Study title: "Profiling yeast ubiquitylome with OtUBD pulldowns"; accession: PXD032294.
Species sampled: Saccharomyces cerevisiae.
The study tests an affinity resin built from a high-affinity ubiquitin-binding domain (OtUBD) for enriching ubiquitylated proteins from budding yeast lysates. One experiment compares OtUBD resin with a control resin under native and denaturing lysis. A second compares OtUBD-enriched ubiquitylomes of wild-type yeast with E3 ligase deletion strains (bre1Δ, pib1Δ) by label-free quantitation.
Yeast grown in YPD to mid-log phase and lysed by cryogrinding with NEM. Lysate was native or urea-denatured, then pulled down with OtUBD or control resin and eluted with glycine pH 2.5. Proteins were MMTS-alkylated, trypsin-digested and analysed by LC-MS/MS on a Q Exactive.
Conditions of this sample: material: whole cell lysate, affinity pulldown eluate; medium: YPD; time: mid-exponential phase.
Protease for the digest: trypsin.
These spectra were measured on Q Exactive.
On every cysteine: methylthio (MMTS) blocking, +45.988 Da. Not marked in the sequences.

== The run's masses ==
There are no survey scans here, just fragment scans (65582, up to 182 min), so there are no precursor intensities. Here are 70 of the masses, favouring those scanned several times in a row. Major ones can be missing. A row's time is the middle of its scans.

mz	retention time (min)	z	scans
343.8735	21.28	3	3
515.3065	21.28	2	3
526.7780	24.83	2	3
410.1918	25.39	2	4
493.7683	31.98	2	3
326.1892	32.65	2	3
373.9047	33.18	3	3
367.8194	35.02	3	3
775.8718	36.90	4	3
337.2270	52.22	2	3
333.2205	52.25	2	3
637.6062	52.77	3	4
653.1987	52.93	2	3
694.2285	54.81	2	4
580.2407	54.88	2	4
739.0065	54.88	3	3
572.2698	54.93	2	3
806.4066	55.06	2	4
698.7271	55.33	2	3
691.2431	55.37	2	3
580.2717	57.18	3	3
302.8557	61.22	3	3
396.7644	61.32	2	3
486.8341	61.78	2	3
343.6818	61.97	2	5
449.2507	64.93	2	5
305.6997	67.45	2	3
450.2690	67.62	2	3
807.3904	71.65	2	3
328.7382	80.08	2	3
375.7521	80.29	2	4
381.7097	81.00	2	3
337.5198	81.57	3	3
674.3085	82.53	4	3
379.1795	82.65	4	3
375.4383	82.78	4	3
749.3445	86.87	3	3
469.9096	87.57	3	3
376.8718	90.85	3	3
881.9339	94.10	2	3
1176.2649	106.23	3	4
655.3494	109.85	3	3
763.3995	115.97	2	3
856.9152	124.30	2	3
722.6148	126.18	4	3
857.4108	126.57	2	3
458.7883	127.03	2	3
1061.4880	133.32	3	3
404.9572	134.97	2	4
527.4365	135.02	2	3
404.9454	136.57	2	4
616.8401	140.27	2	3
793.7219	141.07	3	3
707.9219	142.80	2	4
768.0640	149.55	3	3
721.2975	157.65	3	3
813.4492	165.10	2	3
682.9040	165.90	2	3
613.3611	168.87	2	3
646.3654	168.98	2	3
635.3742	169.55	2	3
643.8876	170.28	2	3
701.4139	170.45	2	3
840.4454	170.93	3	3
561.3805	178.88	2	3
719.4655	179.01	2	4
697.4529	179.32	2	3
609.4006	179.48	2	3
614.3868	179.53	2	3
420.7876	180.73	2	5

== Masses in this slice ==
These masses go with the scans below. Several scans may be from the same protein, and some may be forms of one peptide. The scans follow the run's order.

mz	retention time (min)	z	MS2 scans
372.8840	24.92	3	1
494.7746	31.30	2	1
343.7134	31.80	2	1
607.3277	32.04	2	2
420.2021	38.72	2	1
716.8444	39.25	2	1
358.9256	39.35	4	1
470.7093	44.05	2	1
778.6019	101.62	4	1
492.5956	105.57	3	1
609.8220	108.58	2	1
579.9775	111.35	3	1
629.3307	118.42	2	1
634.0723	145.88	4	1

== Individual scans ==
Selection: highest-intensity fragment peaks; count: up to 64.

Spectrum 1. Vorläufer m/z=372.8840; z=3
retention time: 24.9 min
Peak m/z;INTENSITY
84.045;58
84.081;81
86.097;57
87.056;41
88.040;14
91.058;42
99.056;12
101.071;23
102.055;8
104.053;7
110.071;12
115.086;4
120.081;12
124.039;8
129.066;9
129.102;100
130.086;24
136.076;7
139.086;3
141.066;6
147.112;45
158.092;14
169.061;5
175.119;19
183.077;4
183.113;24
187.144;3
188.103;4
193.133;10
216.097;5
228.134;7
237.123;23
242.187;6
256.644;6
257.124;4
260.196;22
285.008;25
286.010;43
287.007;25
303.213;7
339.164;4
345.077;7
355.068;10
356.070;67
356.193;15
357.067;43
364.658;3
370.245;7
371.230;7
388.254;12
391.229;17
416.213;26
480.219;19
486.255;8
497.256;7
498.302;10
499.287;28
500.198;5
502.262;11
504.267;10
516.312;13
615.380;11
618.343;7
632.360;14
Peptide call: KSGTQVQQIK
Certainty: near certain, 99%
From: Pumilio homology domain family member 6 (PUF6, Q04373)
Matched peaks:
- y_1-H2O, 129.102
- immonium K-NH3, 84.081
- immonium Q-NH3, 84.045
- immonium L/I, 86.097
- y_1, 147.112
- y_4-NH3, 499.287
- y_1-NH3, 130.086
- immonium Q, 101.071
- y_2, 260.196
- b_4-H2O, 356.193
- y_4, 516.312
- y_3, 388.254
- y_5, 615.380
- b_5, 502.262
- y_4-H2O, 498.302
- y_9-NH3++, 486.255
- y_3-NH3, 371.230
- y_3-H2O, 370.245
- y_2-H2O, 242.187

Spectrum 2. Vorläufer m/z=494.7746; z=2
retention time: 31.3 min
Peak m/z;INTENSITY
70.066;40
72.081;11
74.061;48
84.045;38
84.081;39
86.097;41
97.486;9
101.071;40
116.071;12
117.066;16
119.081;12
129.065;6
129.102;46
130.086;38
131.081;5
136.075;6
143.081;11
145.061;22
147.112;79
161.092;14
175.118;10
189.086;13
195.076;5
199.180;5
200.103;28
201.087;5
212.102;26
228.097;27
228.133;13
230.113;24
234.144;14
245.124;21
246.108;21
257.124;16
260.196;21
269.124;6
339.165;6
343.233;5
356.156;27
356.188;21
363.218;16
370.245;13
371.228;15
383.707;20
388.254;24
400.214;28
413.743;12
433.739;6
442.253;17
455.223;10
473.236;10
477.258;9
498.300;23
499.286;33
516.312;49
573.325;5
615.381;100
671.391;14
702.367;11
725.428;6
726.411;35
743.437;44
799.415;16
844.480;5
Against scan 1, this peptide measures about 128.10 Da lighter. The peaks in common include scan 1's y_1, y_2, y_3, y_4 and y_5.
Peptide call: SGTQVQQIK
Certainty: near certain, 99%
From: Pumilio homology domain family member 6 (PUF6, Q04373)
Matched peaks:
- y_5, 615.381
- y_1, 147.112
- y_4, 516.312
- immonium T, 74.061
- y_1-H2O, 129.102
- y_6, 743.437
- immonium L/I, 86.097
- immonium Q, 101.071
- immonium K-NH3, 84.081
- y_1-NH3, 130.086
- immonium Q-NH3, 84.045
- y_6-NH3, 726.411
- y_4-NH3, 499.286
- b_3-H2O, 228.097
- b_4-H2O, 356.156
- int. TQ-H2O, 212.102
- y_3, 388.254
- int. TQ, 230.113
- y_4-H2O, 498.300
- b_2, 145.061
- b_3, 246.108
- y_2, 260.196
- y_8-H2O++, 442.253
- a_2, 117.066
- int. QQ, 257.124
- y_3-NH3, 371.228
- int. QV, 228.133
- y_3-H2O, 370.245
- y_7-H2O++, 413.743
- immonium V, 72.081
- b_5, 473.236
- b_5-H2O, 455.223
- y_7, 844.480

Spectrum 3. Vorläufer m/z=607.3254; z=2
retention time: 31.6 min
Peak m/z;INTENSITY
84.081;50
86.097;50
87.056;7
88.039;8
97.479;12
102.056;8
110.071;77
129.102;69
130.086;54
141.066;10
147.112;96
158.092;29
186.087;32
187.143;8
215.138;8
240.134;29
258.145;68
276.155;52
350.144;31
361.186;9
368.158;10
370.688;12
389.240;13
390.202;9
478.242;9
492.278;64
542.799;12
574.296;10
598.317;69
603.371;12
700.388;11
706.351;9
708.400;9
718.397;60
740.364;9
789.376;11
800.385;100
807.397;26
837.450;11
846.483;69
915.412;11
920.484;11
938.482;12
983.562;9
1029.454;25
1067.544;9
Peptide call: ETHKDLTIEK
Certainty: near certain, 99%
From: Pumilio homology domain family member 6 (PUF6, Q04373)
Matched peaks:
- y_1, 147.112
- immonium H, 110.071
- y_7, 846.483
- y_1-H2O, 129.102
- prec-H2O++, 598.317
- y_2-H2O, 258.145
- y_8++, 492.278
- y_6, 718.397
- y_1-NH3, 130.086
- y_2, 276.155
- immonium L/I, 86.097
- immonium K-NH3, 84.081
- b_3-H2O, 350.144
- b_7-H2O, 807.397
- y_3, 389.240
- y_5, 603.371
- y_9++, 542.799
- b_8, 938.482
- b_8-H2O, 920.484
- y_6-H2O, 700.388
- b_3, 368.158
- b_4-H2O, 478.242
- b_6-H2O, 706.351
- y_8, 983.562
- b_9, 1067.544
- immonium D, 88.039
- a_1, 102.056
- int. LT-CO, 187.143
- int. LT, 215.138
Likely co-fragmented peptide: NANDPENVGER, charge 2, m/z 607.77; its peaks: b_2 186.087, y_5 574.296, y_7 800.385, y_8 915.412, y_9 1029.454

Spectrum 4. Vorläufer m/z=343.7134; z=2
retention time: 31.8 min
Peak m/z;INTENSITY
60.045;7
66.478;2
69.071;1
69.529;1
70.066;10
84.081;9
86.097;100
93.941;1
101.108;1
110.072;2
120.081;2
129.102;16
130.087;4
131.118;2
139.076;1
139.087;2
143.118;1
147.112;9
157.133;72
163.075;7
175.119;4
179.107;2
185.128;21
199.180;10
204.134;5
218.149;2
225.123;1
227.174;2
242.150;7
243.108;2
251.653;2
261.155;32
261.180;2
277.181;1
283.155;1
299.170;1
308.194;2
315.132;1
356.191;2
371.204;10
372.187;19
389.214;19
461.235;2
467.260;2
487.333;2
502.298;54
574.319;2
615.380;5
Peptide call: ALIQGGK
Certainty: near certain, 99%
From: Pumilio homology domain family member 6 (PUF6, Q04373)
Matched peaks:
- immonium L/I, 86.097
- a_2, 157.133
- y_5, 502.298
- y_3, 261.155
- b_2, 185.128
- y_4, 389.214
- y_4-NH3, 372.187
- y_1-H2O, 129.102
- y_4-H2O, 371.204
- int. LI-CO, 199.180
- y_1, 147.112
- immonium K-NH3, 84.081
- int. IQ, 242.150
- y_6, 615.380
- y_2, 204.134
- y_1-NH3, 130.087
- int. QGG, 243.108
- y_5++, 251.653
- int. LI, 227.174
- int. IQGG, 356.191
- y_6++, 308.194
- int. IQG, 299.170
- immonium K, 101.108

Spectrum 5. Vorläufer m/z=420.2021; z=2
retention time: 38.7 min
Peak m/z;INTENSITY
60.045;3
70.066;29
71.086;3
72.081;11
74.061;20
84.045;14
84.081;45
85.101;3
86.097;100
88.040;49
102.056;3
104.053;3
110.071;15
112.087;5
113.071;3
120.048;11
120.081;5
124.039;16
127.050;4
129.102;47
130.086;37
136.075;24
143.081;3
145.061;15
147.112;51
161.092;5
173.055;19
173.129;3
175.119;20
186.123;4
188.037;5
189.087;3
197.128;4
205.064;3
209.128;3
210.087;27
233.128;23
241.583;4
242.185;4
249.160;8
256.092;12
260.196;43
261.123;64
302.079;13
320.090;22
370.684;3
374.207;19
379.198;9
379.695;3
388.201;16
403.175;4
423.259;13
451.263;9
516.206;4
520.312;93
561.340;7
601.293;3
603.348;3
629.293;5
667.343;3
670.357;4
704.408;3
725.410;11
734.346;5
Peptide call: DGM[+15.9949]PYIK
Certainty: near certain, 99%
From: 3-keto-steroid reductase ERG27 (ERG27, Q12452)
Matched peaks:
- immonium L/I, 86.097
- y_4, 520.312
- int. PY, 261.123
- y_1, 147.112
- a_1, 88.040
- y_1-H2O, 129.102
- immonium K-NH3, 84.081
- y_2, 260.196
- y_1-NH3, 130.086
- immonium P, 70.066
- immonium Y, 136.075
- int. PY-CO, 233.128
- b_3, 320.090
- int. PYI, 374.207
- b_2, 173.055
- prec-CH4SO++, 388.201
- a_2, 145.061
- b_3-H2O, 302.079
- y_3, 423.259
- b_3-CH4SO, 256.092
- b_6-CH4SO, 629.293
- b_5-CH4SO, 516.206
- y_2-H2O, 242.185
- int. GM[+15.9949], 205.064
- immonium M, 104.053
- y_5, 667.343
- y_5-CH4SO, 603.348

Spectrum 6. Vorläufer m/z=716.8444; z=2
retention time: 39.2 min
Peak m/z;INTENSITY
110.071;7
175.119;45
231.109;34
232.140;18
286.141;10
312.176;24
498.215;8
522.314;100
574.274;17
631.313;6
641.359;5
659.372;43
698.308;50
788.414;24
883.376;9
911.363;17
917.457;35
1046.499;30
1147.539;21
Peptide call: GDITEEEHPIHR
Certainty: near certain, 99%
From: Pumilio homology domain family member 6 (PUF6, Q04373)
Matched peaks:
- y_4, 522.314
- y_1, 175.119
- y_5, 659.372
- y_7, 917.457
- y_8, 1046.499
- y_6, 788.414
- y_2, 312.176
- y_9, 1147.539
- y_9++, 574.274
- b_8, 911.363
- b_3, 286.141
- a_8, 883.376
- b_5-H2O, 498.215
- immonium H, 110.071

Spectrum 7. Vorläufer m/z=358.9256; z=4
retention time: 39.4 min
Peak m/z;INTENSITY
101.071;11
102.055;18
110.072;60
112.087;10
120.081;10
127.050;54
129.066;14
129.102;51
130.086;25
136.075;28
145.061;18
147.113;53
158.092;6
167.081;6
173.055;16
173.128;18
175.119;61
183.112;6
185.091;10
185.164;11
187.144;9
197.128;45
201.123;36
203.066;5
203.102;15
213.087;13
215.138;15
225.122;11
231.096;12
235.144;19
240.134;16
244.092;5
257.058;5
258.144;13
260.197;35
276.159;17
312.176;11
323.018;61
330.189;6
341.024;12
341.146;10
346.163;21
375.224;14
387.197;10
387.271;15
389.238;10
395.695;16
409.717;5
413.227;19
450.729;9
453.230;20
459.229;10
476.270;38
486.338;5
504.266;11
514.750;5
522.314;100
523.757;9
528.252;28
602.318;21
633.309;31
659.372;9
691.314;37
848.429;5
The same neutral mass as scan 6, at another charge and at about the same time. Shared peaks include scan 6's y_1, y_2, y_4 and y_5.
Peptide call: GDITEEEHPIHR
Certainty: near certain, 99%
From: Pumilio homology domain family member 6 (PUF6, Q04373)
Matched peaks:
- y_4, 522.314
- y_1, 175.119
- immonium H, 110.072
- a_2, 145.061
- immonium E, 102.055
- b_2, 173.055
- a_3, 258.144
- y_2, 312.176
- immonium R-NH3, 112.087
- y_7++, 459.229
- y_5, 659.372
- y_8++, 523.757
- y_5++, 330.189
- y_1-NH3, 158.092
- y_8-H2O++, 514.750

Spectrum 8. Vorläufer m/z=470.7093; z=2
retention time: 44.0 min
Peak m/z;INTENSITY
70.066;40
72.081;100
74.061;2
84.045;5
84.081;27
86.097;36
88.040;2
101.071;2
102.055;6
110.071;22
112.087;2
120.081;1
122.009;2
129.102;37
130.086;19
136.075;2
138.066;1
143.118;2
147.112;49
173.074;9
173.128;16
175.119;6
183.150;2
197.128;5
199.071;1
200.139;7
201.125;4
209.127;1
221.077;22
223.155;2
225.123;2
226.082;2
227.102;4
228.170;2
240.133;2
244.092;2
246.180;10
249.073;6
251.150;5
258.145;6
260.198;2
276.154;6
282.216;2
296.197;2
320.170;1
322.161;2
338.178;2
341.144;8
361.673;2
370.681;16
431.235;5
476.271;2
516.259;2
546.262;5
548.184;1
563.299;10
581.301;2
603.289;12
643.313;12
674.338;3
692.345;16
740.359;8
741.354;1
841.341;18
Peptide call: VCESSIEK
Certainty: near certain, 99%
From: Pumilio homology domain family member 6 (PUF6, Q04373)
Matched peaks:
- immonium V, 72.081
- y_1, 147.112
- y_1-H2O, 129.102
- immonium L/I, 86.097
- immonium K-NH3, 84.081
- a_2, 221.077
- y_1-NH3, 130.086
- y_7, 841.341
- int. SI-CO, 173.128
- y_6, 692.345
- y_5, 563.299
- y_2, 276.154
- y_2-H2O, 258.145
- immonium E, 102.055
- b_2, 249.073
- immonium E-H2O, 84.045
- int. SI, 201.125
- y_6-H2O, 674.338
- y_4, 476.271

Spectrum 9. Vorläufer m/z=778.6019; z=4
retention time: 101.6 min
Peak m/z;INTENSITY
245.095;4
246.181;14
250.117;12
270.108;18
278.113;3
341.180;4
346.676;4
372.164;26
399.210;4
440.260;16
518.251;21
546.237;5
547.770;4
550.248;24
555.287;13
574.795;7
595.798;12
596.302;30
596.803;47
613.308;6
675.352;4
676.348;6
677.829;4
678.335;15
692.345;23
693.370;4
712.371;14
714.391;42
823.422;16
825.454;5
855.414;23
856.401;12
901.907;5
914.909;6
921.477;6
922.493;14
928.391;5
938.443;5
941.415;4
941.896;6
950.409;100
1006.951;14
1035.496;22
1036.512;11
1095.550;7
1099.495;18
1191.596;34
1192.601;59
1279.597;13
Peptide call: not identified

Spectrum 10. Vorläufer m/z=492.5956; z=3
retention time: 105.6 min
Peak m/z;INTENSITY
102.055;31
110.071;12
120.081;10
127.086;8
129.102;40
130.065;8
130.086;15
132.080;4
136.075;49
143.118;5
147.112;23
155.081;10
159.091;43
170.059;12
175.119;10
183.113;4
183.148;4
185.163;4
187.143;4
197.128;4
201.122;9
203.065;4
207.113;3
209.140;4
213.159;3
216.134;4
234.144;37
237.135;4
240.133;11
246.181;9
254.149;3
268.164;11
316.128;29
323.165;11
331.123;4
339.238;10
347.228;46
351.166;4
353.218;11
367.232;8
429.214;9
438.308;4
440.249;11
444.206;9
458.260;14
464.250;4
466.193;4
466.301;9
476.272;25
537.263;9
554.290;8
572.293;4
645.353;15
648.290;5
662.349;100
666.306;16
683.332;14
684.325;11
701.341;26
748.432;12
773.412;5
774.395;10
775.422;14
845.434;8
Peptide call: EKLSNEIWELSK
Certainty: near certain, 99%
From: Pumilio homology domain family member 6 (PUF6, Q04373)
Matched peaks:
- y_5, 662.349
- y_3, 347.228
- immonium W, 159.091
- y_1-H2O, 129.102
- y_2, 234.144
- a_1, 102.055
- int. WE, 316.128
- b_6, 701.341
- y_4, 476.272
- y_1, 147.112
- y_1-NH3, 130.086
- b_4, 458.260
- b_6-H2O, 683.332
- b_2-H2O, 240.133
- y_5-NH3++, 323.165
- b_4-H2O, 440.249
- b_3-H2O, 353.218
- int. LS, 201.122
- int. EIW, 429.214
- int. LSNE, 444.206
- b_5-H2O, 554.290
- y_2-H2O, 216.134
- int. SNE, 331.123
- int. LS-H2O, 183.113

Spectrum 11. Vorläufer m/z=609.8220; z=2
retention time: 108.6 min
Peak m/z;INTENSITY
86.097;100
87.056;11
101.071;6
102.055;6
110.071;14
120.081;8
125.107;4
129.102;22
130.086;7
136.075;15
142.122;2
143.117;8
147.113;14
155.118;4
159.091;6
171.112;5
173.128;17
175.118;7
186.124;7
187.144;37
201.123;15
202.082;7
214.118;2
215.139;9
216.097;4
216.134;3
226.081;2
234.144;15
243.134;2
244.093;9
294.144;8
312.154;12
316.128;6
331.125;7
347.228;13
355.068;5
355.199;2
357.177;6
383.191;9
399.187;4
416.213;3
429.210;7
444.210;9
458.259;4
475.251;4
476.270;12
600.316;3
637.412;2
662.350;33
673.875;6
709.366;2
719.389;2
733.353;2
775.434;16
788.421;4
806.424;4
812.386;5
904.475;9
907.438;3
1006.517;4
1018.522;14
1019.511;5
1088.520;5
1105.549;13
Relative to scan 10, the neutral mass is about 257.14 Da lighter. Shared peaks include scan 10's y_1, y_2, y_3, y_4 and y_5. Moved by the same mass: scan 10's b_4 to 201.123 (b_2 here), b_6 to 444.210 (b_4 here).
Peptide call: LSNEIWELSK
Certainty: near certain, 99%
From: Pumilio homology domain family member 6 (PUF6, Q04373)
Matched peaks:
- immonium L/I, 86.097
- y_5, 662.350
- y_1-H2O, 129.102
- a_2, 173.128
- y_6, 775.434
- y_2, 234.144
- b_2, 201.123
- y_1, 147.113
- y_8, 1018.522
- y_9, 1105.549
- y_3, 347.228
- y_4, 476.270
- immonium N, 87.056
- int. NE, 244.093
- b_4, 444.210
- int. EI-CO, 215.139
- y_7, 904.475
- int. EIW, 429.210
- y_1-NH3, 130.086
- int. SN, 202.082
- int. SNE, 331.125
- int. WE, 316.128
- int. NEI, 357.177
- immonium W, 159.091
- immonium E, 102.055
- y_9-NH3, 1088.520
- y_4-H2O, 458.259
- int. NE-CO, 216.097
- y_2-H2O, 216.134
- a_4, 416.213
- int. NE-H2O, 226.081
- int. EI, 243.134

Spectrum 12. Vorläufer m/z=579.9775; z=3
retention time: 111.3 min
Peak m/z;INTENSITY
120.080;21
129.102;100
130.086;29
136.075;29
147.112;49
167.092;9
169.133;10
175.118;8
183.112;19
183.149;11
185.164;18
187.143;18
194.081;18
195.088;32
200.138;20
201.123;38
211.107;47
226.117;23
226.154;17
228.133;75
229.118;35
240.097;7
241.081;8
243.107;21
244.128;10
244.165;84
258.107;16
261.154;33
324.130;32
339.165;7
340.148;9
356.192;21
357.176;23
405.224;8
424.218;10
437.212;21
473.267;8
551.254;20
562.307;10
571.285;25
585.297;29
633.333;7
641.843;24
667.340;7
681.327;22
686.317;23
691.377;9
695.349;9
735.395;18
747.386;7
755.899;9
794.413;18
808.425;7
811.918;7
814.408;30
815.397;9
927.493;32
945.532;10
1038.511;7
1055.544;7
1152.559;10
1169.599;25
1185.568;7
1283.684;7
Peptide call: VQEVINQIKDFYNK
Certainty: near certain, 99%
From: 3-keto-steroid reductase ERG27 (ERG27, Q12452)
Matched peaks:
- y_1-H2O, 129.102
- b_2, 228.133
- y_1, 147.112
- b_2-NH3, 211.107
- int. EV-CO, 201.123
- int. EV, 229.118
- y_2, 261.154
- y_7, 927.493
- y_6, 814.408
- y_9++, 585.297
- immonium Y, 136.075
- y_1-NH3, 130.086
- y_9, 1169.599
- y_4, 571.285
- y_10++, 641.843
- y_5, 686.317
- b_3, 357.176
- int. NQ, 243.107
- immonium F, 120.080
- int. INQ, 356.192
- a_2, 200.138
- b_7-NH3, 794.413
- int. QE, 258.107
- y_3, 424.218
- y_2-NH3, 244.128
- y_9-NH3, 1152.559
- y_12++, 755.899
- b_3-NH3, 340.148
- y_11++, 691.377
- y_8-NH3, 1038.511
- int. QE-H2O, 240.097
- y_12-NH3++, 747.386
- y_8, 1055.544
- b_3-H2O, 339.165
- y_10-NH3++, 633.333

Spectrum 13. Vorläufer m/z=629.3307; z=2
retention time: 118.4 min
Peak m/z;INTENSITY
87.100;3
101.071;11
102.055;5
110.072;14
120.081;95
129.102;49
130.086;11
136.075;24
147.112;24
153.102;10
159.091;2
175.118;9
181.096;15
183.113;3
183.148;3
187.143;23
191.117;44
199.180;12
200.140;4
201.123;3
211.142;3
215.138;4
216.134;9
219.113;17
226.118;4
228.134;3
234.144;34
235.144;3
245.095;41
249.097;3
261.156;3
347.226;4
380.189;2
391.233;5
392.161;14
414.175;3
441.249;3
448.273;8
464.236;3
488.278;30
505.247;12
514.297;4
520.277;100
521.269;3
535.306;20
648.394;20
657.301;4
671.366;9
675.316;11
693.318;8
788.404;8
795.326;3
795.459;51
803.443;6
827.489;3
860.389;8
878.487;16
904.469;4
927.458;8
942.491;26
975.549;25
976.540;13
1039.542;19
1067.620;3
Peptide call: FAPM[+15.9949]FLSTISK
Certainty: near certain, 99%
From: Pumilio homology domain family member 6 (PUF6, Q04373)
Matched peaks:
- y_9++, 520.277
- immonium F, 120.081
- y_7, 795.459
- y_1-H2O, 129.102
- a_2, 191.117
- int. PM[+15.9949], 245.095
- y_2, 234.144
- y_9-CH4SO++, 488.278
- y_8, 942.491
- y_9-CH4SO, 975.549
- y_1, 147.112
- int. TI-CO, 187.143
- y_6, 648.394
- y_5, 535.306
- y_9, 1039.542
- b_2, 219.113
- int. PM[+15.9949]F, 392.161
- int. PM[+15.9949]FL, 505.247
- y_1-NH3, 130.086
- y_2-H2O, 216.134
- y_4, 448.273
- y_3, 347.226
- int. TI, 215.138
- int. LS, 201.123
- int. LS-H2O, 183.113

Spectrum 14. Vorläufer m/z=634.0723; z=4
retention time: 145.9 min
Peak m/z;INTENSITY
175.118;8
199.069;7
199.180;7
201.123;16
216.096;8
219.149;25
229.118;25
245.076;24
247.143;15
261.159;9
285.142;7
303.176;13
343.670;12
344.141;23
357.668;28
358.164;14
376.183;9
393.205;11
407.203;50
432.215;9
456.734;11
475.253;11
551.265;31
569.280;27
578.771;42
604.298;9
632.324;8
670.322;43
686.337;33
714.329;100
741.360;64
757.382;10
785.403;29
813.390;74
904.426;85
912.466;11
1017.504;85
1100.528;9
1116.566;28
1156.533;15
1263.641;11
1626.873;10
Peptide call: HREGAYVVEDLFVLYATHEQR picked at isotope +1
Certainty: near certain, 99%
From: Pumilio homology domain family member 6 (PUF6, Q04373)
Matched peaks:
- b_6, 714.329
- y_7, 904.426
- y_8, 1017.504
- b_7, 813.390
- y_6, 741.360
- b_7++, 407.203
- y_5, 670.322
- b_10++, 578.771
- a_6, 686.337
- b_5, 551.265
- a_7, 785.403
- y_9, 1116.566
- b_6++, 357.668
- y_4, 569.280
- int. FV-CO, 219.149
- int. VE, 229.118
- int. ED, 245.076
- int. VED, 344.141
- int. VE-CO, 201.123
- b_10, 1156.533
- int. FV, 247.143
- y_2, 303.176
- y_10, 1263.641
- int. DLFV, 475.253
- b_8, 912.466
- b_8++, 456.734
- int. LF, 261.159
- int. DLF, 376.183
- y_3, 432.215
- y_1, 175.118
- y_10++, 632.324
- y_4++, 285.142

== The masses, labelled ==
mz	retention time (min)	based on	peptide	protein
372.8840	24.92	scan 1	KSGTQVQQIK	PUF6
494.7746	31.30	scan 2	SGTQVQQIK	PUF6
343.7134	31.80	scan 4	ALIQGGK	PUF6
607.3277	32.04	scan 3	ETHKDLTIEK	PUF6
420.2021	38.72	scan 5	DGM[+15.9949]PYIK	ERG27
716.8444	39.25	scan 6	GDITEEEHPIHR	PUF6
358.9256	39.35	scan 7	GDITEEEHPIHR	PUF6
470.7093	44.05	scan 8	VCESSIEK	PUF6
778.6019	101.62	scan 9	no label	-
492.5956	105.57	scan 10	EKLSNEIWELSK	PUF6
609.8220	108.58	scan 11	LSNEIWELSK	PUF6
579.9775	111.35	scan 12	VQEVINQIKDFYNK	ERG27
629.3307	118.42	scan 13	FAPM[+15.9949]FLSTISK	PUF6
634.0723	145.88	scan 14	HREGAYVVEDLFVLYATHEQR picked at isotope +1	PUF6

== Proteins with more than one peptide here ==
- Scans 1, 2, 3, 4, 6, 7, 8, 10, 11, 13 and 14: 10 peptides of Pumilio homology domain family member 6 (PUF6, Q04373). These scans cover residues 119-128, 147-158, 239-259, 276-293, 479-489, 538-549 and 558-564 of its 656 residues.
- Scans 5 and 12: 2 peptides of 3-keto-steroid reductase ERG27 (ERG27, Q12452). These scans cover residues 45-58 and 303-309 of its 347 residues.